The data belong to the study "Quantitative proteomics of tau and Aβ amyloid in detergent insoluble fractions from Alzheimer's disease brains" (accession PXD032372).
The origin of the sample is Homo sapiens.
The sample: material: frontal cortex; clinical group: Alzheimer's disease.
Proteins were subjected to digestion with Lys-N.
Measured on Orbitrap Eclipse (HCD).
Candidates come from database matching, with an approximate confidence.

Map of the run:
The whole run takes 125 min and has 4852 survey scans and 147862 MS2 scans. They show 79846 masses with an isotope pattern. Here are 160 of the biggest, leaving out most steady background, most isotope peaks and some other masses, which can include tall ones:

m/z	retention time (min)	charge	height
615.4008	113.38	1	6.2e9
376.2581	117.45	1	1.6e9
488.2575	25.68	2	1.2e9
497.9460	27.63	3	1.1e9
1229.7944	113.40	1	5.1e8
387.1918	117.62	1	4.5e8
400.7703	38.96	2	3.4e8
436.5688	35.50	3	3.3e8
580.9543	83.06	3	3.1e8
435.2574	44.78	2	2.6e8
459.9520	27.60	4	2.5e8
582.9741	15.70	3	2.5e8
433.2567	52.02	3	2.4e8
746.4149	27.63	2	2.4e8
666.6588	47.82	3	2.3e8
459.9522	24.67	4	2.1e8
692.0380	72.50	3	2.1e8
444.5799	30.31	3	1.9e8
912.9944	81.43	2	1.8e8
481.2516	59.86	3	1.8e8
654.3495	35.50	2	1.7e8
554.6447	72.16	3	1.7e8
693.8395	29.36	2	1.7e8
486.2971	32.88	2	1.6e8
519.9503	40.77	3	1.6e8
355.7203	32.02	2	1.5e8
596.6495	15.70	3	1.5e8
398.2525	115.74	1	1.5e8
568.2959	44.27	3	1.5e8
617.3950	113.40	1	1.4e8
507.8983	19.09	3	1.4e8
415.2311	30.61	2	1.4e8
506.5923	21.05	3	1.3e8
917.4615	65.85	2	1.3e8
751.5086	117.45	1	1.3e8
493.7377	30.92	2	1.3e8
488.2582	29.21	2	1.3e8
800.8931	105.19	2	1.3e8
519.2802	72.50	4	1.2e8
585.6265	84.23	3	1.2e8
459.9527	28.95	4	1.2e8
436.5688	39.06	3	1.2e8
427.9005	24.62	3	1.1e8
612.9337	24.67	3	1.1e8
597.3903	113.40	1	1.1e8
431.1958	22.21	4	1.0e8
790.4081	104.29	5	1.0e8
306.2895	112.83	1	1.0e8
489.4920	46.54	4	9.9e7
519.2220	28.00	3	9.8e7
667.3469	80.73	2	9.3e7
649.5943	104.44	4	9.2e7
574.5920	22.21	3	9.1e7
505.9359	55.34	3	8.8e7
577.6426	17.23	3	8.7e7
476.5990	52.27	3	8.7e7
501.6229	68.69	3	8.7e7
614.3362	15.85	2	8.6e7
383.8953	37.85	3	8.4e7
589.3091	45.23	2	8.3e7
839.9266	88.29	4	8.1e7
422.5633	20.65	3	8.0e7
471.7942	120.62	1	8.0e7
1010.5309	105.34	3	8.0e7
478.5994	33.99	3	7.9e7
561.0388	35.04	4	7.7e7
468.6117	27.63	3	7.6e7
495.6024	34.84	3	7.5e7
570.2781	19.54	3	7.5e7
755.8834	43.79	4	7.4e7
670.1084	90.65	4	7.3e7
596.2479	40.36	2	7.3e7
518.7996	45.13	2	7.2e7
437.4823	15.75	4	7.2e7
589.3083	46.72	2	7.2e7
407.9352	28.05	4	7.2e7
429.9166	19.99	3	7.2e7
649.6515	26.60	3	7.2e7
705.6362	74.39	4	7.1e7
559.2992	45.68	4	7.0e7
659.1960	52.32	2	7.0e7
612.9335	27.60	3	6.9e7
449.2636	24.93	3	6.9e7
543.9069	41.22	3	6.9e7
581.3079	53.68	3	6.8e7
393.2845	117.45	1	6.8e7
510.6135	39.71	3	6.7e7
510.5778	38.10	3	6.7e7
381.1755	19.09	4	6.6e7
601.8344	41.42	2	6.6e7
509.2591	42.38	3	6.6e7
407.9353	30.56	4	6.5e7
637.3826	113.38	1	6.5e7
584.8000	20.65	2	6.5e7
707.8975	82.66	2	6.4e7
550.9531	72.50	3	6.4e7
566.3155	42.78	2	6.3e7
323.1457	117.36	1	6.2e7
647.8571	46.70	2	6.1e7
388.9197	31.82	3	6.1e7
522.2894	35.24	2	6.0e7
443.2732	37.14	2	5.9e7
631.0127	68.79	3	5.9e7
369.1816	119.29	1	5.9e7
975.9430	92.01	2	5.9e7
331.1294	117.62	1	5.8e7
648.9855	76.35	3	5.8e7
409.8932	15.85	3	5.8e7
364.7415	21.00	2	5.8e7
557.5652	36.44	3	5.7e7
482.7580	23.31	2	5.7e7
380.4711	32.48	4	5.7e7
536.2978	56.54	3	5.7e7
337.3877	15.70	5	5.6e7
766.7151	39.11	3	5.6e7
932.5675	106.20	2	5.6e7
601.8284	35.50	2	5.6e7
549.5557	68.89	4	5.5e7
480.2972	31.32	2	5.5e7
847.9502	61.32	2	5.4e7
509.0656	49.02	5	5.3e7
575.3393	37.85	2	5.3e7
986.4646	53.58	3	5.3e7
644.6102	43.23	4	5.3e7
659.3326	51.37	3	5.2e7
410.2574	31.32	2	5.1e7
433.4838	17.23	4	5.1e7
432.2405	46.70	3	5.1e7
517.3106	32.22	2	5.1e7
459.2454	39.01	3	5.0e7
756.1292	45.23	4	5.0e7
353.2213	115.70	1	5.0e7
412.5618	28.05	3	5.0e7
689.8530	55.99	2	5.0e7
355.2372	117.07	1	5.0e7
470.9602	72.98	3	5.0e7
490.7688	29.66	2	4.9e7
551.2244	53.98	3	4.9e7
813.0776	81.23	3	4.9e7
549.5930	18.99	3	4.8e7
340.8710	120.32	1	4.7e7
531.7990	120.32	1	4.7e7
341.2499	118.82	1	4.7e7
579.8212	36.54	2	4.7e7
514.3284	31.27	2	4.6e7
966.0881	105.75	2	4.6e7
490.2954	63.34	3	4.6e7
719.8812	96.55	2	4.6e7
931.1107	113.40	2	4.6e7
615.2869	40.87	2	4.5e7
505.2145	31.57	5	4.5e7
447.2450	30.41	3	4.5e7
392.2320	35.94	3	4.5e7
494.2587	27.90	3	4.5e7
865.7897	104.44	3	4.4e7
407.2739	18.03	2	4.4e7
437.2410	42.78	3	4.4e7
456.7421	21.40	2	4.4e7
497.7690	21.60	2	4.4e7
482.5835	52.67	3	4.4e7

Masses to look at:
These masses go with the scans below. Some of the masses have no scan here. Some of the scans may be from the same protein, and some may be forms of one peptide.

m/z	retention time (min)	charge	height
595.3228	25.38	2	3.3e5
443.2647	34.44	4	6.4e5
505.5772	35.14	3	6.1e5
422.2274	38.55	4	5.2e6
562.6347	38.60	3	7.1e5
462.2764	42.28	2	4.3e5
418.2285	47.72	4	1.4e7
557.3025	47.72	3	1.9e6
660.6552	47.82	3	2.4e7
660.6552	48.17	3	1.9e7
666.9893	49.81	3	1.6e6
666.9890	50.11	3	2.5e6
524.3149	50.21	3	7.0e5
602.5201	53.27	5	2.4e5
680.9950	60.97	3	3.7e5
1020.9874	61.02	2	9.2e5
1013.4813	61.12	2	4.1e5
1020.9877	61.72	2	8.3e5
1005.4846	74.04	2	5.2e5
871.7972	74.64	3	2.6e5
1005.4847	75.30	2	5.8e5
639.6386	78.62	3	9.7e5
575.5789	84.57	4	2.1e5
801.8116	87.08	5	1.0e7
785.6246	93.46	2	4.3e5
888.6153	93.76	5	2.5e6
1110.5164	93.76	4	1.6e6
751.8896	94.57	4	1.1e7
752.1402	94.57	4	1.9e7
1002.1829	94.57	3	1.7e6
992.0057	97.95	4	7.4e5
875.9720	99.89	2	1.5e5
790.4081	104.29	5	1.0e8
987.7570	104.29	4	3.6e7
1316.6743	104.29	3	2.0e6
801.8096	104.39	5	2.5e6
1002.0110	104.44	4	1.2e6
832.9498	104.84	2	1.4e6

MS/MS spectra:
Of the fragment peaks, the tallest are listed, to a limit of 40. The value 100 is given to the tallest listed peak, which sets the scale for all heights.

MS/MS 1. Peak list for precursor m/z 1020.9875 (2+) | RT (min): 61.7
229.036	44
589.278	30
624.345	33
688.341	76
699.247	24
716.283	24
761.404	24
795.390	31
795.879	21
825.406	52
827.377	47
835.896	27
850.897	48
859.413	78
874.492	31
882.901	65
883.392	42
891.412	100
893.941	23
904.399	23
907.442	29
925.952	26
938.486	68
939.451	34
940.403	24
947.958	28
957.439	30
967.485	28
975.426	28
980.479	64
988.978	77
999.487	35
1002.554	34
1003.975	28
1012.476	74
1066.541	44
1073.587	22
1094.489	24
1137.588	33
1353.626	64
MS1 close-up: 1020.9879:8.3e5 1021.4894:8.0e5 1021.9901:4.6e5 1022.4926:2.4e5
Top hit: [Carbamyl]-M[Oxidation]REIVHIQAGQC[Carbamidomethyl]GNQIGA
Confidence: 0.45
Other possibilities: [Carbamyl]-M[Oxidation]REIVHLQAGQC[Carbamidomethyl]GNQIGA (confidence 0.45)
Source protein: Tubulin beta-2A chain (TUBB2A, Q13885) (or a close relative)
Interpreted peaks for the leading candidate:
mz,ion
904.399,y9
975.426,y10 +A
1353.626,y13 +HIQ
925.952,y17^2
589.278,b4
688.341,b5 +V
825.406,b6 +H
938.486,b7 +I
1066.541,b8 +Q
1137.588,b9 +A
827.377,b14^2
891.412,b15^2 +Q
947.958,b16^2 +I
624.345,b5-CH4SO
761.404,b6-CH4SO
874.492,b7-CH4SO
1073.587,b9-CH4SO
882.901,b15-NH3^2
939.451,b16-NH3^2
1012.476,precursor-NH3^2

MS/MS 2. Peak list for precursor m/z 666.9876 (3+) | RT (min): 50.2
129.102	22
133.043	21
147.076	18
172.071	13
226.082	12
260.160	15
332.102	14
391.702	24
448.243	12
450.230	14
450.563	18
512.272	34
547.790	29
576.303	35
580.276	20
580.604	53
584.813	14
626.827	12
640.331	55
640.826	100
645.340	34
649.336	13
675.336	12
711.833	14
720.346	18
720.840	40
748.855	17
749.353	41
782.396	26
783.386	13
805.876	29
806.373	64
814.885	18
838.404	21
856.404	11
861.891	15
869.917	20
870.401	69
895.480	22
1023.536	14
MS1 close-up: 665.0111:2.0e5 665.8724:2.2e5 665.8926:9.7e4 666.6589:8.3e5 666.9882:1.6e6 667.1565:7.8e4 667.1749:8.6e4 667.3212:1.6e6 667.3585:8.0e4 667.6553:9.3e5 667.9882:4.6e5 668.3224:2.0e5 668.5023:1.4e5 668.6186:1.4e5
Top hit: M[Oxidation]REIVHIQAGQC[Carbamidomethyl]GN[Deamidated]QIGA
Confidence: 0.65
Other possibilities: M[Oxidation]REIVHIQAGQC[Carbamidomethyl]GNQ[Deamidated]IGA (confidence 0.15); M[Oxidation]REIVHIQAGQ[Deamidated]C[Carbamidomethyl]GNQIGA (confidence 0.10); M[Oxidation]REIVHLQAGQ[Deamidated]C[Carbamidomethyl]GNQIGA (confidence 0.10)
Source protein: Tubulin beta-2A chain (TUBB2A, Q13885) (or a close relative)
Interpreted peaks for the leading candidate:
mz,ion
147.076,y2 +GA
260.160,y3 +I
645.340,b5
782.396,b6 +H
391.702,b6^2
895.480,b7 +I
448.243,b7^2
1023.536,b8 +Q
512.272,b8^2
547.790,b9^2 +A
576.303,b10^2 +G
640.331,b11^2 +Q
720.346,b12^2 +C[Carbamidomethyl]
748.855,b13^2 +G
806.373,b14^2 +N[Deamidated]
870.401,b15^2 +Q
711.833,b12-NH3^2
861.891,b15-NH3^2
133.043,immonium C(cam)

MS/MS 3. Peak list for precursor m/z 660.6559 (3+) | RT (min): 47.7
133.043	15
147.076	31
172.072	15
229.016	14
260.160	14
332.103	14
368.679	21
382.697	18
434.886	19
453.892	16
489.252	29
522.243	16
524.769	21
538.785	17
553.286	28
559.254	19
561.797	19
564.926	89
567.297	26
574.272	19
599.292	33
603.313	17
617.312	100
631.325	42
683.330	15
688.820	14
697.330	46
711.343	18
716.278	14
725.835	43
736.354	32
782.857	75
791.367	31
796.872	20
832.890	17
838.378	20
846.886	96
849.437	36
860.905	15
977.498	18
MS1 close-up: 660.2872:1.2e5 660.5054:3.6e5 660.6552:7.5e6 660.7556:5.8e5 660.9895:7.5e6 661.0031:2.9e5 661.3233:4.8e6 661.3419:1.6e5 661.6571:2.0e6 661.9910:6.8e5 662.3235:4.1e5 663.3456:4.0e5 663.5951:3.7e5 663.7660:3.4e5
Top hit: M[Oxidation]RE[Dehydrated]IVHIQAGQC[Carbamidomethyl]GNQIGA
Confidence: 0.20
Other possibilities: M[Oxidation]RE[Dehydrated]IVHLQAGQC[Carbamidomethyl]GNQIGA (confidence 0.20)
Source protein: Tubulin beta-2A chain (TUBB2A, Q13885) (or a close relative), if the peptide is right
Interpreted peaks for the leading candidate:
mz,ion
147.076,y2 +GA
260.160,y3 +I
382.697,b6^2
538.785,b9^2 +IQA
567.297,b10^2 +G
631.325,b11^2 +Q
711.343,b12^2 +C[Carbamidomethyl]
796.872,b14^2 +GN
860.905,b15^2 +Q
133.043,immonium C(cam)

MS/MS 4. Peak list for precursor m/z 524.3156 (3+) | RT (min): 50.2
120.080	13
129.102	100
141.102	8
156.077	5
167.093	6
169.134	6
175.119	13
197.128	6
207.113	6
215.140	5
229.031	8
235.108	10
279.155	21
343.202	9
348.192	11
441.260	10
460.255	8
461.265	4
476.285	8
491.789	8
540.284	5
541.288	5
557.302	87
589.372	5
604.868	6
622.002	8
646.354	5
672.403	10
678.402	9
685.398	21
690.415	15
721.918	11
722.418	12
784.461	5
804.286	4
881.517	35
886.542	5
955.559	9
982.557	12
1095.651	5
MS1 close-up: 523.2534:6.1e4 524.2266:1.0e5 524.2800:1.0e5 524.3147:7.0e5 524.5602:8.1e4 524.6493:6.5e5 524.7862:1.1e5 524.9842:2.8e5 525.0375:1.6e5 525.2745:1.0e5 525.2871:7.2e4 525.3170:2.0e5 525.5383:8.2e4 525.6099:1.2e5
Top hit: KSFLITPVKPAVDR
Confidence: 0.99
Source protein: CRACD-like protein (CRACDL, Q6NV74)
Interpreted peaks:
mz,ion
175.119,y1 +R
460.255,y4 +AVD
557.302,y5 +P
279.155,y5^2
685.398,y6 +K
343.202,y6^2
784.461,y7 +V
881.517,y8 +P
441.260,y8^2
982.557,y9 +T
491.789,y9^2
1095.651,y10 +I
604.868,y11^2 +L
678.402,y12^2 +F
721.918,y13^2 +S
476.285,b4
589.372,b5 +I
690.415,b6 +T
886.542,b8 +PV
672.403,b6-H2O
169.134,internal-PV-CO
197.128,internal-PV
207.113,internal-SF-CO
215.140,internal-IT
235.108,internal-SF
348.192,internal-SFL
120.080,immonium F
722.418,y13^2 iso1

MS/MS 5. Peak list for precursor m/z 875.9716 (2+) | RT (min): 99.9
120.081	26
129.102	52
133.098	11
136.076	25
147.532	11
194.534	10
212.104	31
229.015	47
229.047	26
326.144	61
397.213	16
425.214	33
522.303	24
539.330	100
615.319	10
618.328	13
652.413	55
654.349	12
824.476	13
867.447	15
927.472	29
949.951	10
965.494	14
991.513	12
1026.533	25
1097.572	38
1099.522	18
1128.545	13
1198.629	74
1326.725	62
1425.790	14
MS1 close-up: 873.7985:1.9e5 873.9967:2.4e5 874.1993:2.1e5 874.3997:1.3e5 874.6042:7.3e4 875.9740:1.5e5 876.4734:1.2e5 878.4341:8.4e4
Top hit: PNNVKTAVC[Carbamidomethyl]DIPPRGL
Confidence: 0.90
Source protein: Tubulin beta-2A chain (TUBB2A, Q13885) (or a close relative)
Interpreted peaks:
mz,ion
539.330,y5
652.413,y6 +I
927.472,y8 +C[Carbamidomethyl]D
1026.533,y9 +V
1097.572,y10 +A
1198.629,y11 +T
1326.725,y12 +K
1425.790,y13 +V
212.104,b2 +PN
326.144,b3 +N
425.214,b4 +V
654.349,b6 +KT
824.476,b8 +AV
1099.522,b10 +C[Carbamidomethyl]D
522.303,y5-NH3
867.447,precursor-NH3^2

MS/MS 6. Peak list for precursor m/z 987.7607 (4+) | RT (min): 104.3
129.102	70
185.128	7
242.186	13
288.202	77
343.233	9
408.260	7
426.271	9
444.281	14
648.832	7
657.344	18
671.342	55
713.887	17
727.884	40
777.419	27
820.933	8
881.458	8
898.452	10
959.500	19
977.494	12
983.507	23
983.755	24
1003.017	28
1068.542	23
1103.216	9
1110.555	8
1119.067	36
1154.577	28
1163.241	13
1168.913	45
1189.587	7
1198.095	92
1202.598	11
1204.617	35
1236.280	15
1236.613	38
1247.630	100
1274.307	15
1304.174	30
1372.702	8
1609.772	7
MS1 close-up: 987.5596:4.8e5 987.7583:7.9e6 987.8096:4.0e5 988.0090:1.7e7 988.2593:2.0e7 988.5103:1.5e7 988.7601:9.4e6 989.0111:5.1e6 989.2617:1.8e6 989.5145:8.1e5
Top hit: KLTTPTYGDLNHLVSATMSGVTTC[Carbamidomethyl]LRFPGQLNADLR
Confidence: 0.90
Source protein: Tubulin beta-2A chain (TUBB2A, Q13885) (or a close relative)
Interpreted peaks:
mz,ion
288.202,y2 +LR
881.458,y15^2
959.500,y17^2 +GV
1003.017,y18^2 +S
1068.542,y19^2 +M
1119.067,y20^2 +T
1154.577,y21^2 +A
1198.095,y22^2 +S
1247.630,y23^2 +V
1304.174,y24^2 +L
1372.702,y25^2 +H
1168.913,y32^3
1202.598,y33^3 +T
1236.280,y34^3 +T
242.186,b2 +KL
343.233,b3 +T
444.281,b4 +T
977.494,b9
1204.617,b11 +LN
671.342,b12^2 +H
727.884,b13^2 +L
777.419,b14^2 +V
820.933,b15^2 +S
1110.555,y20-NH3^2
1189.587,y22-NH3^2
426.271,b4-H2O
983.507,precursor-NH3^4
983.755,precursor-NH3^4 iso1
1236.613,y34^3 iso1

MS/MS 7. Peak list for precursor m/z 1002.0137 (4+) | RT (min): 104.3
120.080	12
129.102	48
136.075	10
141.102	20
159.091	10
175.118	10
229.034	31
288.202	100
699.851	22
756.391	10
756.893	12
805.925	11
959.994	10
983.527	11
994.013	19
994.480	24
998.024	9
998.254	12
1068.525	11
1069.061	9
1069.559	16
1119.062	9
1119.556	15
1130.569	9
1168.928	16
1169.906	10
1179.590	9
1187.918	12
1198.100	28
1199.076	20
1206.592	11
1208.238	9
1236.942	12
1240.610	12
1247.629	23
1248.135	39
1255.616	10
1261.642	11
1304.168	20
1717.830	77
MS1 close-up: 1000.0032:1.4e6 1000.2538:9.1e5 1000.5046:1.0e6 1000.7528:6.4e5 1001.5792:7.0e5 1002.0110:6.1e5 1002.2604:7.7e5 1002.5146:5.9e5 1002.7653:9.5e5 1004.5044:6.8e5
Top hit: KLTTPTYGD[Carbamidomethyl]LNHLVSATMSGVTTC[Carbamidomethyl]LRFPGQLNADLR
Confidence: 0.30
Source protein: Tubulin beta-2A chain (TUBB2A, Q13885) (or a close relative), if the peptide is right
Interpreted peaks:
mz,ion
175.118,y1 +R
288.202,y2 +L
983.527,y9
1068.525,y19^2
1119.062,y20^2 +T
1198.100,y22^2 +SA
1247.629,y23^2 +V
1304.168,y24^2 +L
1187.918,y32^3
1261.642,b11
699.851,b12^2 +H
756.391,b13^2 +L
805.925,b14^2 +V
994.013,y18-H2O^2
1130.569,b10-NH3
120.080,immonium F
136.075,immonium Y
756.893,b13^2 iso1
1119.556,y20^2 iso1
1248.135,y23^2 iso1

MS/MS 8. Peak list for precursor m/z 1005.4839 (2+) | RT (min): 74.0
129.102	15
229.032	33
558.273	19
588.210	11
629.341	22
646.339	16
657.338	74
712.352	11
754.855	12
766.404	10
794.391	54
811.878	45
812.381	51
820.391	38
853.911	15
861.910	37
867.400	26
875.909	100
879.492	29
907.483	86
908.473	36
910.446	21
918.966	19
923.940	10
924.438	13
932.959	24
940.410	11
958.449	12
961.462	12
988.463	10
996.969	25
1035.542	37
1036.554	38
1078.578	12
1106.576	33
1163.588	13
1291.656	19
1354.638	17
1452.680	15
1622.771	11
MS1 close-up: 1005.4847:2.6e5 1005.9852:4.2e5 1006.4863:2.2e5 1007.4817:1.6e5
Top hit: [Formyl]-MREIVHIQAGQC[Carbamidomethyl]GNQIGA
Confidence: 0.45
Other possibilities: [Formyl]-MREIVHLQAGQC[Carbamidomethyl]GNQIGA (confidence 0.45)
Source protein: Tubulin beta-2A chain (TUBB2A, Q13885) (or a close relative)
Interpreted peaks for the leading candidate:
mz,ion
1452.680,y14
558.273,b4
657.338,b5 +V
794.391,b6 +H
907.483,b7 +I
1035.542,b8 +Q
1106.576,b9 +A
1163.588,b10 +G
1291.656,b11 +Q
646.339,b11^2
754.855,b13^2 +C[Carbamidomethyl]G
1622.771,b14 +N
811.878,b14^2
875.909,b15^2 +Q
867.400,b15-NH3^2
923.940,b16-NH3^2
629.341,a5
766.404,a6
1078.578,a9
996.969,precursor-NH3^2
812.381,b14^2 iso1
924.438,b16-NH3^2 iso1
1036.554,b8 iso1

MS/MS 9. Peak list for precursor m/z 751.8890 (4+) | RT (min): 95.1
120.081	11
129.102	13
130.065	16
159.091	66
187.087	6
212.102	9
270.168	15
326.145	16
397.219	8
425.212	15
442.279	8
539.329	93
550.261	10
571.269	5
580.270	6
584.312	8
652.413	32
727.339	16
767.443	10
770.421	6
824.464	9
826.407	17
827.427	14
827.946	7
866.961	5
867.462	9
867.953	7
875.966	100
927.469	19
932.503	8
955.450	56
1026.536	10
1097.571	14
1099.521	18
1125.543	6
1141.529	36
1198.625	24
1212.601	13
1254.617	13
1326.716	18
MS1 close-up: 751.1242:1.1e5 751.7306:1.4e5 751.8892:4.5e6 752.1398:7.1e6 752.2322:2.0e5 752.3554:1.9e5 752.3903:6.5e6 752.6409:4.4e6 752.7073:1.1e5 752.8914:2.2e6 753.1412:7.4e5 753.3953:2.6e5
Against scan 5, the neutral mass is about 1253.60 Da heavier. The peaks in common include that scan's y5, y6, y8, y9, y10, y11 and y12.
Top hit: KNSSYFVEWIPNNVKTAVC[Carbamidomethyl]DIPPRGL
Confidence: 0.99
Source protein: Tubulin beta-2A chain (TUBB2A, Q13885) (or a close relative)
Interpreted peaks:
mz,ion
442.279,y4
539.329,y5 +P
270.168,y5^2
652.413,y6 +I
767.443,y7 +D
927.469,y8 +C[Carbamidomethyl]
1026.536,y9 +V
1097.571,y10 +A
1198.625,y11 +T
1326.716,y12 +K
770.421,y14^2 +NV
875.966,y16^2 +PN
584.312,y16^3
932.503,y17^2 +I
580.270,b5
727.339,b6 +F
826.407,b7 +V
955.450,b8 +E
1141.529,b9 +W
571.269,b9^2
1254.617,b10 +I
866.961,y16-H2O^2
212.102,internal-PN
326.145,internal-PNN
425.212,internal-PNNV
120.081,immonium F
159.091,immonium W
867.462,y16-H2O^2 iso1

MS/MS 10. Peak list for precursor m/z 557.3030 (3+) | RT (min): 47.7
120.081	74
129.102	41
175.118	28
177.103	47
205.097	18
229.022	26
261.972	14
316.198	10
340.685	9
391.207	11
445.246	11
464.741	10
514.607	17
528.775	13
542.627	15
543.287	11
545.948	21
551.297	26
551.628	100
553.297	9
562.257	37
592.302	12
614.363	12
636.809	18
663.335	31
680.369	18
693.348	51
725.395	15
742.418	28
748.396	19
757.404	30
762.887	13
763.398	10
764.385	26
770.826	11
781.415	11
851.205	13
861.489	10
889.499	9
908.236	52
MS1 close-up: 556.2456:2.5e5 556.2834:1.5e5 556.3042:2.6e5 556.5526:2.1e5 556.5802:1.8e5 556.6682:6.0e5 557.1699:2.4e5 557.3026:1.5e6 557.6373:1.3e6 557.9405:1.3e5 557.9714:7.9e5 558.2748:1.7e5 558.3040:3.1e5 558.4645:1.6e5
Top hit: KRISEQFTAMFRR
Confidence: 0.99
Source protein: Tubulin beta-2A chain (TUBB2A, Q13885) (or a close relative)
Interpreted peaks:
mz,ion
175.118,y1 +R
680.369,y5
340.685,y5^2
781.415,y6 +T
391.207,y6^2
464.741,y7^2 +F
528.775,y8^2 +Q
636.809,y10^2 +SE
693.348,y11^2 +I
514.607,y12^3 +R
614.363,b5
742.418,b6 +Q
889.499,b7 +F
445.246,b7^2
748.396,b12^2
592.302,y4-NH3
663.335,y5-NH3
763.398,y6-H2O
764.385,y6-NH3
762.887,y12-NH3^2
725.395,b6-NH3
861.489,a7
551.297,precursor-H2O^3
551.628,precursor-NH3^3
120.081,immonium F

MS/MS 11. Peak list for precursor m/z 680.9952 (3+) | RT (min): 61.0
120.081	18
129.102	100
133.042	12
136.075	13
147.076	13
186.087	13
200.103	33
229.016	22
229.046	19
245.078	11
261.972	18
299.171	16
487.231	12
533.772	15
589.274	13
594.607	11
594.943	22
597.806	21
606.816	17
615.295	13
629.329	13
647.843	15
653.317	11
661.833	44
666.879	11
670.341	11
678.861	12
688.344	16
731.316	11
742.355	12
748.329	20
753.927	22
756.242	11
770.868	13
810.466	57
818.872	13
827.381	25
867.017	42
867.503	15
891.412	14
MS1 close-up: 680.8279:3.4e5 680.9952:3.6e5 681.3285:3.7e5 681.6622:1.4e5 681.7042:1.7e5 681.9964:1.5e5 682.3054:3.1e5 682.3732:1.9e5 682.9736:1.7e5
Top hit: [Carbamyl]-M[Oxidation]REIVHIQAGQC[Carbamidomethyl]GNQIGA
Confidence: 0.20
Other possibilities: [Carbamyl]-M[Oxidation]REIVHLQAGQC[Carbamidomethyl]GNQIGA (confidence 0.20)
Source protein: Tubulin beta-2A chain (TUBB2A, Q13885) (or a close relative), if the peptide is right
Interpreted peaks for the leading candidate:
mz,ion
147.076,y2 +GA
589.274,b4
688.344,b5 +V
533.772,b8^2 +HIQ
597.806,b10^2 +AG
661.833,b11^2 +Q
827.381,b14^2 +C[Carbamidomethyl]GN
891.412,b15^2 +Q
670.341,b5-H2O
653.317,b11-NH3^2
818.872,b14-NH3^2
299.171,internal-QIG
133.042,immonium C(cam)

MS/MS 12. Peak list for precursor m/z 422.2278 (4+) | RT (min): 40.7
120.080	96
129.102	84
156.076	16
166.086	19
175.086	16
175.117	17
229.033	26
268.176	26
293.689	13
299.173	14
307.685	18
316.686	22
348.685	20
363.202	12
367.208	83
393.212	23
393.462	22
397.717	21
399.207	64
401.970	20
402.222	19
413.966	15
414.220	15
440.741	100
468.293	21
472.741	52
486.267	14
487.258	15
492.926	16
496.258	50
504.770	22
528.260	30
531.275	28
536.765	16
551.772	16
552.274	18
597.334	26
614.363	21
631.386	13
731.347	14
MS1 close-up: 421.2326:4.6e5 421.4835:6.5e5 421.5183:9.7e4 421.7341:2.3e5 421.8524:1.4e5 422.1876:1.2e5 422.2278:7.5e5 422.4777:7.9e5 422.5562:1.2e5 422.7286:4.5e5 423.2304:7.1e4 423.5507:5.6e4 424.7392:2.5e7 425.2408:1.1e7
Against scan 10, the neutral mass is about 15.99 Da heavier. Shared peaks include that scan's b5 and y1. Moved by the same mass, divided by the ion's charge: scan 10's y5^2 to 348.685, y6^2 to 399.207, y7^2 to 472.741, y8^2 to 536.765.
Top hit: KRISEQFTAM[Oxidation]FRR
Confidence: 0.90
Source protein: Tubulin beta-2A chain (TUBB2A, Q13885) (or a close relative)
Interpreted peaks:
mz,ion
175.117,y1 +R
348.685,y5^2
399.207,y6^2 +T
472.741,y7^2 +F
536.765,y8^2 +Q
614.363,b5
307.685,b5^2
316.686,y5-CH4SO^2
367.208,y6-CH4SO^2
440.741,y7-CH4SO^2
504.770,y8-CH4SO^2
528.260,y8-NH3^2
268.176,b2-NH3
468.293,b4-NH3
597.334,b5-NH3
299.173,b5-NH3^2
363.202,b6-NH3^2
487.258,b8-NH3^2
486.267,internal-RISE
120.080,immonium F

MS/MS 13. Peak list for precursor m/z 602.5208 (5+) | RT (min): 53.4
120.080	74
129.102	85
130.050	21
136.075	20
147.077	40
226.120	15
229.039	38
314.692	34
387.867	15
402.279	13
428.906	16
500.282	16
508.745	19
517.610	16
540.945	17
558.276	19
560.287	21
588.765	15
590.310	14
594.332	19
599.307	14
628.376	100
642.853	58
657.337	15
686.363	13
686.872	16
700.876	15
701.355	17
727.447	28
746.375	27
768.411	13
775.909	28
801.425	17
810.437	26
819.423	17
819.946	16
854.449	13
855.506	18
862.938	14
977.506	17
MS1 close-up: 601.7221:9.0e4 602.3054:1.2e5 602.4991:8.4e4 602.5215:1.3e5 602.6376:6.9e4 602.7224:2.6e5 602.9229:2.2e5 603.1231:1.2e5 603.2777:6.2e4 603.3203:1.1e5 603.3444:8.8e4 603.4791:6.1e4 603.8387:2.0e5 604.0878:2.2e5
Top hit: KPARVITTHTSGWDSSPGAGFQVPEVRK
Confidence: 0.90
Source protein: MAP6 domain-containing protein 1 (MAP6D1, Q9H9H5)
Interpreted peaks:
mz,ion
402.279,y3 +VRK
628.376,y5 +PE
314.692,y5^2
727.447,y6 +V
855.506,y7 +Q
594.332,y11^2
642.853,y12^2 +P
428.906,y12^3
686.363,y13^2 +S
775.909,b14^2
517.610,b14^3
819.423,b15^2 +S
862.938,b16^2 +S
129.102,y1-H2O
226.120,internal-PGA
120.080,immonium F

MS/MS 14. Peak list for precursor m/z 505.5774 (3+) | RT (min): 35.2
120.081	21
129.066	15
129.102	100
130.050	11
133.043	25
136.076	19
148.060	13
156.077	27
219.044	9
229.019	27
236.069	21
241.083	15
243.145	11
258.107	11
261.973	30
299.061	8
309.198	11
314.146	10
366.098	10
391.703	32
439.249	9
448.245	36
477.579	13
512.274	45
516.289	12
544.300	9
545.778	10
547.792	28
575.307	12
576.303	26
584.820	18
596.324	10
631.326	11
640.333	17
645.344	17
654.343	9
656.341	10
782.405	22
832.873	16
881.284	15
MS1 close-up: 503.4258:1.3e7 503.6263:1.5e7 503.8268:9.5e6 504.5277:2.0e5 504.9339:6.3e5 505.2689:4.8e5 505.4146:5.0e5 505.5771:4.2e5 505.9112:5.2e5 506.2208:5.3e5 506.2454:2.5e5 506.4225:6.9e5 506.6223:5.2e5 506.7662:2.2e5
Top hit: M[Oxidation]REIVHIQAGQC[Carbamidomethyl]G
Confidence: 0.50
Other possibilities: M[Oxidation]REIVHLQAGQC[Carbamidomethyl]G (confidence 0.50)
Source protein: Tubulin beta-2A chain (TUBB2A, Q13885) (or a close relative)
Interpreted peaks for the leading candidate:
mz,ion
236.069,y2 +C[Carbamidomethyl]G
645.344,b5
782.405,b6 +H
391.703,b6^2
448.245,b7^2 +I
512.274,b8^2 +Q
547.792,b9^2 +A
576.303,b10^2 +G
640.333,b11^2 +Q
631.326,b11-H2O^2
133.043,immonium C(cam)

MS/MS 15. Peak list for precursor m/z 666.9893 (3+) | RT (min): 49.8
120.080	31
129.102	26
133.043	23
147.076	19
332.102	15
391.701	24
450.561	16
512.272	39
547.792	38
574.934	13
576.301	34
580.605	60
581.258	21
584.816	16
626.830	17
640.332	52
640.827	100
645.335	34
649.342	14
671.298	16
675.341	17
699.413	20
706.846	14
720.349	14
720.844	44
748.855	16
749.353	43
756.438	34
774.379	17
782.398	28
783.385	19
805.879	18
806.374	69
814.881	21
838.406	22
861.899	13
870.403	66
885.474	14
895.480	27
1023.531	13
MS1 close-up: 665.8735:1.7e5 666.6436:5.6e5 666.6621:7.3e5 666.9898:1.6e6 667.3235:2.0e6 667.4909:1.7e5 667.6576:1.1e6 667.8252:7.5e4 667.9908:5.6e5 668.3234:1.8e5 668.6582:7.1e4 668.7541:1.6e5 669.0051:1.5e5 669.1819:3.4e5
Top hit: M[Oxidation]REIVHIQAGQC[Carbamidomethyl]GN[Deamidated]QIGA
Confidence: 0.65
Other possibilities: M[Oxidation]REIVHIQAGQC[Carbamidomethyl]GNQ[Deamidated]IGA (confidence 0.15); M[Oxidation]REIVHIQAGQ[Deamidated]C[Carbamidomethyl]GNQIGA (confidence 0.05); M[Oxidation]REIVHLQAGQ[Deamidated]C[Carbamidomethyl]GNQIGA (confidence 0.05)
Source protein: Tubulin beta-2A chain (TUBB2A, Q13885) (or a close relative)
Interpreted peaks for the leading candidate:
mz,ion
147.076,y2 +GA
645.335,b5
782.398,b6 +H
391.701,b6^2
895.480,b7 +I
1023.531,b8 +Q
512.272,b8^2
547.792,b9^2 +A
576.301,b10^2 +G
640.332,b11^2 +Q
720.349,b12^2 +C[Carbamidomethyl]
748.855,b13^2 +G
806.374,b14^2 +N[Deamidated]
870.403,b15^2 +Q
861.899,b15-NH3^2
133.043,immonium C(cam)

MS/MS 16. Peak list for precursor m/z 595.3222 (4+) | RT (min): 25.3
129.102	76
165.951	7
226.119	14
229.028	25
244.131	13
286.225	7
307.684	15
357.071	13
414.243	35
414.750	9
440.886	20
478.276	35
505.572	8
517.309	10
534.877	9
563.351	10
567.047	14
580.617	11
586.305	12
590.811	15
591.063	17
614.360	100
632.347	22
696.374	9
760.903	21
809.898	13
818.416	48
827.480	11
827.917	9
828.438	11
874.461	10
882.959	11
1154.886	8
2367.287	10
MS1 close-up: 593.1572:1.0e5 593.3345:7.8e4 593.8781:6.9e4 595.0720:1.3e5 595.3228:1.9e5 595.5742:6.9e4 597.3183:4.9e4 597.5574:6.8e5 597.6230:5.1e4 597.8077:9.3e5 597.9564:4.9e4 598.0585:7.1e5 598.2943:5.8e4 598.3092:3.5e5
Top hit: KRRGTLDQPPNQEDKPGARTL via the M+1 peak
Confidence: 0.90
Source protein: CRACD-like protein (CRACDL, Q6NV74)
Interpreted peaks:
mz,ion
517.309,y5
614.360,y6 +P
307.684,y6^2
827.480,b7
414.243,b7^2
478.276,b8^2 +Q
632.347,b11^2 +PPN
696.374,b12^2 +Q
760.903,b13^2 +E
818.416,b14^2 +D
809.898,b14-NH3^2
590.811,precursor-NH3^4
226.119,internal-QP
244.131,internal-DK
591.063,precursor-NH3^4 iso1

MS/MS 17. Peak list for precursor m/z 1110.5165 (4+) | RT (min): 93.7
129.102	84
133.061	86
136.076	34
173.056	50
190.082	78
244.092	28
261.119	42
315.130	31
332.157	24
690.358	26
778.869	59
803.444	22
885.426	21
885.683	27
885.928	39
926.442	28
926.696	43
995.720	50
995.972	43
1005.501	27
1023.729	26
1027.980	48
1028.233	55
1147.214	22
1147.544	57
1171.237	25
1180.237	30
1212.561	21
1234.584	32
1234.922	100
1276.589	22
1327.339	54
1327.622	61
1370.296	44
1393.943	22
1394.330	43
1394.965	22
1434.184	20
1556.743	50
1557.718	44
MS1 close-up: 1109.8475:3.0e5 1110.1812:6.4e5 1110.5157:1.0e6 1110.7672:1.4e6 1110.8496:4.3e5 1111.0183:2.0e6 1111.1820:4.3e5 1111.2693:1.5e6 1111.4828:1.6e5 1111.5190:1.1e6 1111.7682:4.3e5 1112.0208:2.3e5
Top hit: KFWEVISDEHGIDPTGSYHGDSDLQLERINVYYNEAAGN
Confidence: 0.90
Source protein: Tubulin beta-2A chain (TUBB2A, Q13885)
Interpreted peaks:
mz,ion
133.061,y1 +N
190.082,y2 +G
261.119,y3 +A
332.157,y4 +A
690.358,b5
803.444,b6 +I
1005.501,b8 +SD
1556.743,b13
778.869,b13^2
1147.214,b30^3
1180.237,b31^3 +V
1234.584,b32^3 +Y
173.056,y2-NH3
244.092,y3-NH3
315.130,y4-NH3
136.076,immonium Y
1147.544,b30^3 iso1
1234.922,b32^3 iso1

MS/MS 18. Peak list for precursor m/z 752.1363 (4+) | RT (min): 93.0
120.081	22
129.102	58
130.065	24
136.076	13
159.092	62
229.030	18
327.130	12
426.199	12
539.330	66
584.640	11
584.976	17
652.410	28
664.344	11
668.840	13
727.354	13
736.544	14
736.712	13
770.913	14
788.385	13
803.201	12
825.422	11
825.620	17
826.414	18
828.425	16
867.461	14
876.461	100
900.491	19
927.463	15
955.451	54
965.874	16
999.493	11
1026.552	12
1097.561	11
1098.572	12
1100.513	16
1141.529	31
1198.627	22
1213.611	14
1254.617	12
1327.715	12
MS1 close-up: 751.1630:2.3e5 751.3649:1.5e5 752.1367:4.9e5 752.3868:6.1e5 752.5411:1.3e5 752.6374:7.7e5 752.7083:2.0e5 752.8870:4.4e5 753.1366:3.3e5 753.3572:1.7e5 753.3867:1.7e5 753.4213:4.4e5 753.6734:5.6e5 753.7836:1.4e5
Relative to scan 9, the neutral mass is about 0.99 Da heavier. Shared peaks include that scan's b9, b10, y5, y6, y8, y9, y10 and y11. Shifted by that mass, divided by the ion's charge: that scan's y14^2 to 770.913, y16^2 to 876.461, y16^3 to 584.640.
Top hit: KNSSYFVEWIPNN[Deamidated]VKTAVC[Carbamidomethyl]DIPPRGL
Confidence: 0.80
Other possibilities: KNSSYFVEWIPN[Deamidated]NVKTAVC[Carbamidomethyl]DIPPRGL (confidence 0.15)
Source protein: Tubulin beta-2A chain (TUBB2A, Q13885) (or a close relative)
Interpreted peaks for the leading candidate:
mz,ion
539.330,y5
652.410,y6 +I
927.463,y8 +C[Carbamidomethyl]D
1026.552,y9 +V
1097.561,y10 +A
1198.627,y11 +T
770.913,y14^2 +N[Deamidated]VK
876.461,y16^2 +PN
584.640,y16^3
1213.611,y21^2
727.354,b6
826.414,b7 +V
955.451,b8 +E
1141.529,b9 +W
1254.617,b10 +I
867.461,y16-H2O^2
327.130,internal-PNN[Deamidated]
426.199,internal-PNN[Deamidated]V
120.081,immonium F
136.076,immonium Y
159.092,immonium W
584.976,y16^3 iso1
1098.572,y10 iso1

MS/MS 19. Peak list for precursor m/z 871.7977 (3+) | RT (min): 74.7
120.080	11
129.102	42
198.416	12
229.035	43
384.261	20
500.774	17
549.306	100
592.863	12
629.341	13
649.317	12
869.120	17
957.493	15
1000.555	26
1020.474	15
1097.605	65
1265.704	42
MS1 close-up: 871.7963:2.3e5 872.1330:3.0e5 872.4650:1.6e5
Top hit: KSLPPAATGPGADGQPAPPWITVTRQ
Confidence: 0.60
Source protein: CRACD-like protein (CRACDL, Q6NV74), if the peptide is right
Interpreted peaks:
mz,ion
1000.555,y8
500.774,y8^2
1097.605,y9 +P
549.306,y9^2
1265.704,y11 +PA

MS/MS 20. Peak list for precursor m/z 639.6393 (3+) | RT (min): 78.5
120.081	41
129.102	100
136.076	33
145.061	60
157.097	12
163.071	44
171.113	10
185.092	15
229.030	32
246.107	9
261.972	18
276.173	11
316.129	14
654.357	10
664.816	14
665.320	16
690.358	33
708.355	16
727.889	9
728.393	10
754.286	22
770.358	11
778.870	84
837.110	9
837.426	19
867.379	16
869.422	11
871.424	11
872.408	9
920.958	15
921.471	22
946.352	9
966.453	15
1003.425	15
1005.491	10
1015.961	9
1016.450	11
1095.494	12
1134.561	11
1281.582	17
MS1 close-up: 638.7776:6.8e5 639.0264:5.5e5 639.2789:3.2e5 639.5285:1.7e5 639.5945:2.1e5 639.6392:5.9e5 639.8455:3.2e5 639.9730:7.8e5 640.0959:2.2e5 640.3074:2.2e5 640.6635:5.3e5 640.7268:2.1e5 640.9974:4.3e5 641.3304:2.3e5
Compared with scan 17, this peptide measures about 2522.14 Da lighter. Recurring here: that scan's b5, b8 and b13^2.
Top hit: KFWEVISDEHGIDPTGS
Confidence: 0.90
Source protein: Tubulin beta-2A chain (TUBB2A, Q13885) (or a close relative)
Interpreted peaks:
mz,ion
163.071,y2 +GS
276.173,b2 +KF
690.358,b5 +WEV
1005.491,b8 +ISD
1134.561,b9 +E
664.816,b11^2 +HG
778.870,b13^2 +ID
145.061,y2-H2O
246.107,y3-H2O
770.358,b13-NH3^2
869.422,b15-NH3^2
120.081,immonium F
665.320,b11^2 iso1

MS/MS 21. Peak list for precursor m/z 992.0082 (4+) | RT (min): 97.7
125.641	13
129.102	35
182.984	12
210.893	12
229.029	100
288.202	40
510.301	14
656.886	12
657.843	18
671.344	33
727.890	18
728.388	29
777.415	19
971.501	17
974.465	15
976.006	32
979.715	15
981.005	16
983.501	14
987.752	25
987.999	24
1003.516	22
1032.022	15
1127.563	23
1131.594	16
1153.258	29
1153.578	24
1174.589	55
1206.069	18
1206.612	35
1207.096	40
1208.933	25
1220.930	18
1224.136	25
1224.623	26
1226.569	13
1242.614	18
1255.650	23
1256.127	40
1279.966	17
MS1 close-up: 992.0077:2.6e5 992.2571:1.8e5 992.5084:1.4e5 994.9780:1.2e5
Top hit: KLTTPTYGDLNHLVSATM[Oxidation]SGVTTC[Carbamidomethyl]LRFPGQLN[Deamidated]ADLR
Confidence: 0.40
Other possibilities: KLTTPTYGDLNHLVSATM[Oxidation]SGVTTC[Carbamidomethyl]LRFPGQ[Deamidated]LNADLR (confidence 0.15)
Source protein: Tubulin beta-2A chain (TUBB2A, Q13885) (or a close relative), if the peptide is right
Interpreted peaks for the leading candidate:
mz,ion
288.202,y2 +LR
1131.594,y10
1003.516,y18^2
1127.563,y20^2 +TM[Oxidation]
1206.612,y22^2 +SA
1256.127,y23^2 +V
1174.589,y32^3
671.344,b12^2
727.890,b13^2 +L
777.415,b14^2 +V
1224.136,y23-CH4SO^2
971.501,b18-H2O^2
976.006,precursor-CH4SO^4
987.752,precursor-NH3^4
728.388,b13^2 iso1
987.999,precursor-NH3^4 iso1

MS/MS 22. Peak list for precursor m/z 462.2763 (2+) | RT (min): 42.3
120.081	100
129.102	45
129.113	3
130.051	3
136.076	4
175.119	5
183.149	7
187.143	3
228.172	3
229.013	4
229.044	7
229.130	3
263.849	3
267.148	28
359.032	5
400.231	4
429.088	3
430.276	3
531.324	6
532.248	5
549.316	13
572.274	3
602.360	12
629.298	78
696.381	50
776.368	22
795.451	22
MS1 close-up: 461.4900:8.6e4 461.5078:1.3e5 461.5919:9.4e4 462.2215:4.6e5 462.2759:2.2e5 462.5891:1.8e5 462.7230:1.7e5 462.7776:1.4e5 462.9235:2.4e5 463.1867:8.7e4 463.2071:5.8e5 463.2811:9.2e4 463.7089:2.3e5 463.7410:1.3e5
Top hit: KVFGFVAR
Confidence: 0.90
Source protein: Tensin-3 (TNS3, Q68CZ2)
Interpreted peaks:
mz,ion
175.119,y1 +R
549.316,y5
696.381,y6 +F
795.451,y7 +V
228.172,b2 +KV
229.130,y2-NH3
120.081,immonium F
129.113,immonium R

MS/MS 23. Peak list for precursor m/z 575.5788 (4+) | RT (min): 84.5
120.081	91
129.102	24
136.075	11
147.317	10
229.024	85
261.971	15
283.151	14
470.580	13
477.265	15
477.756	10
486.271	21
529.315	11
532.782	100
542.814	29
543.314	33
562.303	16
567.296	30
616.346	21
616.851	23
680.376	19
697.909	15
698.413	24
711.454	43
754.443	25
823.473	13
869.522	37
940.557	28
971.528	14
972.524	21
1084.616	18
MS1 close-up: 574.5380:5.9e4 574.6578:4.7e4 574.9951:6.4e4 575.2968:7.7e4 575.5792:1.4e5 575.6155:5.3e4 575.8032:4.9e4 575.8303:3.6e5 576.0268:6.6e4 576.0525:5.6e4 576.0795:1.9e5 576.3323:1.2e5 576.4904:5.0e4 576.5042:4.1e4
Top hit: KKFTPNPSAIFQASAPRILNV
Confidence: 0.90
Source protein: MAP6 domain-containing protein 1 (MAP6D1, Q9H9H5)
Interpreted peaks:
mz,ion
711.454,y6
869.522,y8 +SA
940.557,y9 +A
129.102,b2^2 +KK
971.528,b9
486.271,b9^2
1084.616,b10 +I
542.814,b10^2
616.346,b11^2 +F
680.376,b12^2 +Q
477.265,b9-H2O^2
477.756,b9-NH3^2
120.081,immonium F
543.314,b10^2 iso1
616.851,b11^2 iso1

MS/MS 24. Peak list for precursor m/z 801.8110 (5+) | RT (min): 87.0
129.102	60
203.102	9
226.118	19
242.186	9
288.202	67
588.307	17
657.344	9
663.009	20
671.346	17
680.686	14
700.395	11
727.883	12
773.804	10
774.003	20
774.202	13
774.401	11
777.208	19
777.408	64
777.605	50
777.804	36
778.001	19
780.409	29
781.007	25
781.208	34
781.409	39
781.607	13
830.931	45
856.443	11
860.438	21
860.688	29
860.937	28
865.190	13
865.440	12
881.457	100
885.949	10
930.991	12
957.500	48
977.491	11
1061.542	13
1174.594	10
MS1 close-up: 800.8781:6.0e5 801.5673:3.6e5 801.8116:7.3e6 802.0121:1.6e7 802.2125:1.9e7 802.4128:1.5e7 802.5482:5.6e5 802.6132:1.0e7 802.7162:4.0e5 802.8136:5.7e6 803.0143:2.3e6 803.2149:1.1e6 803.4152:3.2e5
Top hit: no reliable match

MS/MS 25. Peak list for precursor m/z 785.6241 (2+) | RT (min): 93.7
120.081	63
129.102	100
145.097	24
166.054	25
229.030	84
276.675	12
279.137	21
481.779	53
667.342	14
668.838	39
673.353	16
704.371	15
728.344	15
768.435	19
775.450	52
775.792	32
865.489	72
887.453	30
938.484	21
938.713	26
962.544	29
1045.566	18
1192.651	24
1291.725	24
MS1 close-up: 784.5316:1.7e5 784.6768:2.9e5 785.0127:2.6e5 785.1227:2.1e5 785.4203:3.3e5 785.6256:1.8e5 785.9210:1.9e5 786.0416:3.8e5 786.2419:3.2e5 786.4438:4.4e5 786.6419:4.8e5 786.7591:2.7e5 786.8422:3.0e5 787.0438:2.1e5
Top hit: none found

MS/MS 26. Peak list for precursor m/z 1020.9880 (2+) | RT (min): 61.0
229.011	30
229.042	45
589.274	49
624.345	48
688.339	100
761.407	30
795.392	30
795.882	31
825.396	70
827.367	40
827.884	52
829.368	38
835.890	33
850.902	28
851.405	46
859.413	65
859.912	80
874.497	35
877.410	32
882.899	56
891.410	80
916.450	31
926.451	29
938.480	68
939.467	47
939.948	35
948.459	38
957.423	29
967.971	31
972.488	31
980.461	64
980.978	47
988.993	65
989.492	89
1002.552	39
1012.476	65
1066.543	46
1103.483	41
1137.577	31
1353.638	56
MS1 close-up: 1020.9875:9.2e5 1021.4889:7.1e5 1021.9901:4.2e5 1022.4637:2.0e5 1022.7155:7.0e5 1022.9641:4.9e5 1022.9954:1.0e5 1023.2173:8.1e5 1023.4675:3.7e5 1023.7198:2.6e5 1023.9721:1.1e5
Top hit: [Carbamyl]-M[Oxidation]REIVHIQAGQC[Carbamidomethyl]GNQIGA
Confidence: 0.20
Other possibilities: [Carbamyl]-M[Oxidation]REIVHLQAGQC[Carbamidomethyl]GNQIGA (confidence 0.20)
Source protein: Tubulin beta-2A chain (TUBB2A, Q13885) (or a close relative), if the peptide is right
Interpreted peaks for the leading candidate:
mz,ion
1103.483,y11
1353.638,y13 +HI
589.274,b4
688.339,b5 +V
825.396,b6 +H
938.480,b7 +I
1066.543,b8 +Q
1137.577,b9 +A
827.367,b14^2
891.410,b15^2 +Q
624.345,b5-CH4SO
882.899,b15-NH3^2
1012.476,precursor-NH3^2

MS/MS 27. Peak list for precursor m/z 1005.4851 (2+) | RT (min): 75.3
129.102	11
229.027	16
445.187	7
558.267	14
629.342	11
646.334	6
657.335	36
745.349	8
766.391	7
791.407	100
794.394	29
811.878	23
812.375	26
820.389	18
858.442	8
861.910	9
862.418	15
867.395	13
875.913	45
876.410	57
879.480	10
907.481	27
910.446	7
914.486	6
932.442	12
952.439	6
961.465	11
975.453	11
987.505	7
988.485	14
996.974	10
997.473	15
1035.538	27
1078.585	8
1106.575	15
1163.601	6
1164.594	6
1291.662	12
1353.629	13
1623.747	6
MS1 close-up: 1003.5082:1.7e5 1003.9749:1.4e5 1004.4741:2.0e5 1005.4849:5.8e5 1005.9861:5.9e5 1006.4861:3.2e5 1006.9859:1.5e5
Top hit: [Formyl]-MREIVHIQAGQC[Carbamidomethyl]GNQIGA
Confidence: 0.45
Other possibilities: [Formyl]-MREIVHLQAGQC[Carbamidomethyl]GNQIGA (confidence 0.45)
Source protein: Tubulin beta-2A chain (TUBB2A, Q13885) (or a close relative)
Interpreted peaks for the leading candidate:
mz,ion
1353.629,y13
445.187,b3 +[Formyl]-MRE
558.267,b4 +I
657.335,b5 +V
794.394,b6 +H
907.481,b7 +I
1035.538,b8 +Q
1106.575,b9 +A
1163.601,b10 +G
1291.662,b11 +Q
646.334,b11^2
811.878,b14^2 +C[Carbamidomethyl]GN
875.913,b15^2 +Q
932.442,b16^2 +I
867.395,b15-NH3^2
952.439,b17-NH3^2
629.342,a5
879.480,a7
1078.585,a9
996.974,precursor-NH3^2
812.375,b14^2 iso1
876.410,b15^2 iso1
997.473,precursor-NH3^2 iso1

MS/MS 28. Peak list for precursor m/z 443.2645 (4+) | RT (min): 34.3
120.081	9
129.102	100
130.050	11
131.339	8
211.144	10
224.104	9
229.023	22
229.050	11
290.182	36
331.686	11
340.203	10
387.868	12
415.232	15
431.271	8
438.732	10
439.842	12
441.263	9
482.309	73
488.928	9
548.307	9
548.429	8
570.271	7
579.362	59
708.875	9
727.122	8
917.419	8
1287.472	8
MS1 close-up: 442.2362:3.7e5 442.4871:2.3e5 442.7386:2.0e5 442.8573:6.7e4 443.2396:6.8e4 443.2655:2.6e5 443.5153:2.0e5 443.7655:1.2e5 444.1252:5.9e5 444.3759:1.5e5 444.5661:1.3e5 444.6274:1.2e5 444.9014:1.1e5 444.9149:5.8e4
Top hit: KARPPEPLSSKPPLPR
Confidence: 0.90
Source protein: CRACD-like protein (CRACDL, Q6NV74)
Interpreted peaks:
mz,ion
482.309,y4
579.362,y5 +P
290.182,y5^2
441.263,y8^2 +SSK
340.203,b6^2
331.686,b6-NH3^2

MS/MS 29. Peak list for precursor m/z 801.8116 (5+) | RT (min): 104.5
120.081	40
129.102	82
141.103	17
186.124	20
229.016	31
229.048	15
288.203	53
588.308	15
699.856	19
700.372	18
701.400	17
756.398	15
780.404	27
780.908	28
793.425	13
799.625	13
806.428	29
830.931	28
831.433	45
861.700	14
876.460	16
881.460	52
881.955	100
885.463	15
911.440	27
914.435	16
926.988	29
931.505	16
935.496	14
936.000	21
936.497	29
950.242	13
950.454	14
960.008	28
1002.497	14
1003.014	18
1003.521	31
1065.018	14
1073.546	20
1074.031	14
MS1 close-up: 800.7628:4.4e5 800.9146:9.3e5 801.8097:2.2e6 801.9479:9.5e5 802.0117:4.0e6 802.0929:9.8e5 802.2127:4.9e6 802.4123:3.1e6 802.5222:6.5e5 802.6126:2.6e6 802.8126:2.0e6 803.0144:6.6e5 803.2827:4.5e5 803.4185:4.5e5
Top hit: KLTTPTYGDLNH[Carbamidomethyl]LVSATMSGVTTC[Carbamidomethyl]LRFPGQLNADLR
Confidence: 0.20
Other possibilities: KLTTPTYGD[Carbamidomethyl]LNHLVSATMSGVTTC[Carbamidomethyl]LRFPGQLNADLR (confidence 0.10); K[Carbamidomethyl]LTTPTYGDLNHLVSATMSGVTTC[Carbamidomethyl]LRFPGQLNADLR (confidence 0.05)
Source protein: Tubulin beta-2A chain (TUBB2A, Q13885) (or a close relative), if the peptide is right
Interpreted peaks for the leading candidate:
mz,ion
288.203,y2 +LR
588.308,y5 +NAD
701.400,y6 +L
780.404,y13^2
830.931,y14^2 +T
881.460,y15^2 +T
1003.014,y18^2 +SGV
699.856,b12^2
756.398,b13^2 +L
935.496,b17^2
1073.546,b10-NH3
876.460,b16-NH3^2
926.988,b17-NH3^2
120.081,immonium F
780.908,y13^2 iso1
831.433,y14^2 iso1
881.955,y15^2 iso1
936.000,b17^2 iso1
936.497,b17^2 iso2
1003.521,y18^2 iso1

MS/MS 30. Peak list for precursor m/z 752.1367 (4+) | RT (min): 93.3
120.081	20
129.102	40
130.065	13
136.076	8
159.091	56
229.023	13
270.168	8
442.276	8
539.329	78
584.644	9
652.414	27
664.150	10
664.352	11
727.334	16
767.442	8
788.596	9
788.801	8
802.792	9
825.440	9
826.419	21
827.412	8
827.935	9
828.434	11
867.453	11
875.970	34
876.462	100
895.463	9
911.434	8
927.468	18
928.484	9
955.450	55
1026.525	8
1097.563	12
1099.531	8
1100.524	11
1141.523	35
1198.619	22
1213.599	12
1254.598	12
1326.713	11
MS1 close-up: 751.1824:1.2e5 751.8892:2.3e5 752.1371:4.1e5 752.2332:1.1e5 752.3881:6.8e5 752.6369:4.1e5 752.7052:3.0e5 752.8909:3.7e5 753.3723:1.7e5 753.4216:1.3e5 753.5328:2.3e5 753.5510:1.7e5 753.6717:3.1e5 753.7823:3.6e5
Top hit: KNSSYFVEWIPN[Deamidated]NVKTAVC[Carbamidomethyl]DIPPRGL
Confidence: 0.45
Other possibilities: KNSSYFVEWIPNN[Deamidated]VKTAVC[Carbamidomethyl]DIPPRGL (confidence 0.40); KNSSYFVEWIPNNVKTAVC[Carbamidomethyl]DIPPRGL via the M+1 peak (confidence 0.10)
Source protein: Tubulin beta-2A chain (TUBB2A, Q13885) (or a close relative)
Interpreted peaks for the leading candidate:
mz,ion
442.276,y4
539.329,y5 +P
270.168,y5^2
652.414,y6 +I
767.442,y7 +D
927.468,y8 +C[Carbamidomethyl]
1026.525,y9 +V
1097.563,y10 +A
1198.619,y11 +T
1326.713,y12 +K
827.935,y15^2 +N[Deamidated]NV
876.462,y16^2 +P
584.644,y16^3
727.334,b6
826.419,b7 +V
955.450,b8 +E
1141.523,b9 +W
1254.598,b10 +I
867.453,y16-H2O^2
895.463,b15-H2O^2
120.081,immonium F
136.076,immonium Y
159.091,immonium W
828.434,y15^2 iso1

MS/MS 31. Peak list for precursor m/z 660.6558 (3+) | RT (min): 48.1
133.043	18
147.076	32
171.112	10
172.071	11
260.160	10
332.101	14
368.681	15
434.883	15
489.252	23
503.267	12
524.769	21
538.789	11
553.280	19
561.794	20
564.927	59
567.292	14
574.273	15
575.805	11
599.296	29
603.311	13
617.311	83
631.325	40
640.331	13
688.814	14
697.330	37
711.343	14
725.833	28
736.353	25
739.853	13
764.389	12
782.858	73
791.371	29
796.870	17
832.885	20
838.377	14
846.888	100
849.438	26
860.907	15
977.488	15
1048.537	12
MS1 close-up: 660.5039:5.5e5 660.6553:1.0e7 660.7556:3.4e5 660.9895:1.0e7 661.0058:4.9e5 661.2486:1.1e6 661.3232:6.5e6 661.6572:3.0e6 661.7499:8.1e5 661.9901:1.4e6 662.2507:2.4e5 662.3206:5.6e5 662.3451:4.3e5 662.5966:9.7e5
Top hit: M[Oxidation]RE[Dehydrated]IVHIQAGQC[Carbamidomethyl]GNQIGA
Confidence: 0.40
Other possibilities: M[Oxidation]RE[Dehydrated]IVHLQAGQC[Carbamidomethyl]GNQIGA (confidence 0.40)
Source protein: Tubulin beta-2A chain (TUBB2A, Q13885) (or a close relative)
Interpreted peaks for the leading candidate:
mz,ion
147.076,y2 +GA
260.160,y3 +I
764.389,b6
503.267,b8^2 +IQ
538.789,b9^2 +A
567.292,b10^2 +G
631.325,b11^2 +Q
711.343,b12^2 +C[Carbamidomethyl]
739.853,b13^2 +G
796.870,b14^2 +N
860.907,b15^2 +Q
133.043,immonium C(cam)

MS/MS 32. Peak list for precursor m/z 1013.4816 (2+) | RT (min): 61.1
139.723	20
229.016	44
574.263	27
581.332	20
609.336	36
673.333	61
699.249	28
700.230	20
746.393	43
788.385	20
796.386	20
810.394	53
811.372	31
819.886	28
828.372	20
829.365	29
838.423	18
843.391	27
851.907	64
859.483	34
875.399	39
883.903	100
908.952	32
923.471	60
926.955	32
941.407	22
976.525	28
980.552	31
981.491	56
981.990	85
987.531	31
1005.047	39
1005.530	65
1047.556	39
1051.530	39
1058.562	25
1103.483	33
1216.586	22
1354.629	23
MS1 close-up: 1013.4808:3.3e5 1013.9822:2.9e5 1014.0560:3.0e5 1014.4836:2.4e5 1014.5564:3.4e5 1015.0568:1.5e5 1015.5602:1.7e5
Top hit: [Formyl]-M[Oxidation]REIVHIQAGQC[Carbamidomethyl]GNQIGA
Confidence: 0.20
Other possibilities: [Formyl]-M[Oxidation]REIVHLQAGQC[Carbamidomethyl]GNQIGA (confidence 0.20)
Source protein: Tubulin beta-2A chain (TUBB2A, Q13885) (or a close relative), if the peptide is right
Interpreted peaks for the leading candidate:
mz,ion
1103.483,y11
1216.586,y12 +I
574.263,b4
673.333,b5 +V
810.394,b6 +H
923.471,b7 +I
1051.530,b8 +Q
819.886,b14^2
883.903,b15^2 +Q
609.336,b5-CH4SO
746.393,b6-CH4SO
987.531,b8-CH4SO
811.372,b14-NH3^2
875.399,b15-NH3^2

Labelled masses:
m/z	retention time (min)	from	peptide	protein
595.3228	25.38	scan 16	KRRGTLDQPPNQEDKPGARTL via the M+1 peak	CRACDL
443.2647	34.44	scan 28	KARPPEPLSSKPPLPR	CRACDL
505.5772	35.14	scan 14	M[Oxidation]REIVHIQAGQC[Carbamidomethyl]G (I or L uncertain)	TUBB2A (or a close relative)
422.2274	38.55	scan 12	KRISEQFTAM[Oxidation]FRR	TUBB2A (or a close relative)
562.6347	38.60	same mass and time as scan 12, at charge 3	KRISEQFTAM[Oxidation]FRR	TUBB2A (or a close relative)
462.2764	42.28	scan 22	KVFGFVAR	TNS3
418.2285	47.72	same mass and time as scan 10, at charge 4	KRISEQFTAMFRR	TUBB2A (or a close relative)
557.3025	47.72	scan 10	KRISEQFTAMFRR	TUBB2A (or a close relative)
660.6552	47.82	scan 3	M[Oxidation]RE[Dehydrated]IVHIQAGQC[Carbamidomethyl]GNQIGA (only a guess)	TUBB2A (or a close relative), if the peptide is right
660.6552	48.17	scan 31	M[Oxidation]RE[Dehydrated]IVHIQAGQC[Carbamidomethyl]GNQIGA (I or L uncertain)	TUBB2A (or a close relative)
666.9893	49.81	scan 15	M[Oxidation]REIVHIQAGQC[Carbamidomethyl]GN[Deamidated]QIGA (site uncertain)	TUBB2A (or a close relative)
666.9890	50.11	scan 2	M[Oxidation]REIVHIQAGQC[Carbamidomethyl]GN[Deamidated]QIGA (site uncertain)	TUBB2A (or a close relative)
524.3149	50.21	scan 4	KSFLITPVKPAVDR	CRACDL
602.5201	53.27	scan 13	KPARVITTHTSGWDSSPGAGFQVPEVRK	MAP6D1
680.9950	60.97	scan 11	[Carbamyl]-M[Oxidation]REIVHIQAGQC[Carbamidomethyl]GNQIGA (only a guess)	TUBB2A (or a close relative), if the peptide is right
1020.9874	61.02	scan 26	[Carbamyl]-M[Oxidation]REIVHIQAGQC[Carbamidomethyl]GNQIGA (only a guess)	TUBB2A (or a close relative), if the peptide is right
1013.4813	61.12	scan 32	[Formyl]-M[Oxidation]REIVHIQAGQC[Carbamidomethyl]GNQIGA (only a guess)	TUBB2A (or a close relative), if the peptide is right
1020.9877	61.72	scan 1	[Carbamyl]-M[Oxidation]REIVHIQAGQC[Carbamidomethyl]GNQIGA (I or L uncertain)	TUBB2A (or a close relative)
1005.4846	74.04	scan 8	[Formyl]-MREIVHIQAGQC[Carbamidomethyl]GNQIGA (I or L uncertain)	TUBB2A (or a close relative)
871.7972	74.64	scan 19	KSLPPAATGPGADGQPAPPWITVTRQ (uncertain)	CRACDL, if the peptide is right
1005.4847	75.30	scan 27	[Formyl]-MREIVHIQAGQC[Carbamidomethyl]GNQIGA (I or L uncertain)	TUBB2A (or a close relative)
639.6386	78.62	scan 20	KFWEVISDEHGIDPTGS	TUBB2A (or a close relative)
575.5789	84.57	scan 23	KKFTPNPSAIFQASAPRILNV	MAP6D1
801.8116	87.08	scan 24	not assigned	-
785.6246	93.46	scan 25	not assigned	-
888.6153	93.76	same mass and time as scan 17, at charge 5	KFWEVISDEHGIDPTGSYHGDSDLQLERINVYYNEAAGN	TUBB2A
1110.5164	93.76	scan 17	KFWEVISDEHGIDPTGSYHGDSDLQLERINVYYNEAAGN	TUBB2A
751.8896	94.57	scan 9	KNSSYFVEWIPNNVKTAVC[Carbamidomethyl]DIPPRGL	TUBB2A (or a close relative)
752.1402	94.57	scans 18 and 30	KNSSYFVEWIPNN[Deamidated]VKTAVC[Carbamidomethyl]DIPPRGL (site uncertain)	TUBB2A (or a close relative)
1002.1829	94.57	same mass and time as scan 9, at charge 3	KNSSYFVEWIPNNVKTAVC[Carbamidomethyl]DIPPRGL	TUBB2A (or a close relative)
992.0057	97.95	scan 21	KLTTPTYGDLNHLVSATM[Oxidation]SGVTTC[Carbamidomethyl]LRFPGQLN[Deamidated]ADLR (only a guess)	TUBB2A (or a close relative), if the peptide is right
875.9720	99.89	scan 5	PNNVKTAVC[Carbamidomethyl]DIPPRGL	TUBB2A (or a close relative)
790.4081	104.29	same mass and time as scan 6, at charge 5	KLTTPTYGDLNHLVSATMSGVTTC[Carbamidomethyl]LRFPGQLNADLR	TUBB2A (or a close relative)
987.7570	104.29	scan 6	KLTTPTYGDLNHLVSATMSGVTTC[Carbamidomethyl]LRFPGQLNADLR	TUBB2A (or a close relative)
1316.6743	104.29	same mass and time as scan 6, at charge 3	KLTTPTYGDLNHLVSATMSGVTTC[Carbamidomethyl]LRFPGQLNADLR	TUBB2A (or a close relative)
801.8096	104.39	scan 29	KLTTPTYGDLNH[Carbamidomethyl]LVSATMSGVTTC[Carbamidomethyl]LRFPGQLNADLR (only a guess)	TUBB2A (or a close relative), if the peptide is right
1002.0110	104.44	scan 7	KLTTPTYGD[Carbamidomethyl]LNHLVSATMSGVTTC[Carbamidomethyl]LRFPGQLNADLR (only a guess)	TUBB2A (or a close relative), if the peptide is right
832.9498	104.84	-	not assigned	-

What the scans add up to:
- Scans 1, 2, 5, 6, 8, 9, 10, 12, 14, 15, 17, 18, 20, 27, 30 and 31: 8 peptides of Tubulin beta-2A chain (TUBB2A, Q13885). These scans cover residues 1-57, 216-251, 336-361 and 379-391 of its 445 residues. 7 of the peptides could also come from a close relative. Scans 3, 7, 11, 21, 26, 29 and 32 may belong here too.
- Scans 4, 16 and 28: 3 peptides of CRACD-like protein (CRACDL, Q6NV74). These scans cover residues 749-764, 833-853 and 880-893 of its 962 residues. Scan 19 may belong here too.
- Scans 13 and 23: 2 peptides of MAP6 domain-containing protein 1 (MAP6D1, Q9H9H5). These scans cover residues 152-199 of its 199 residues.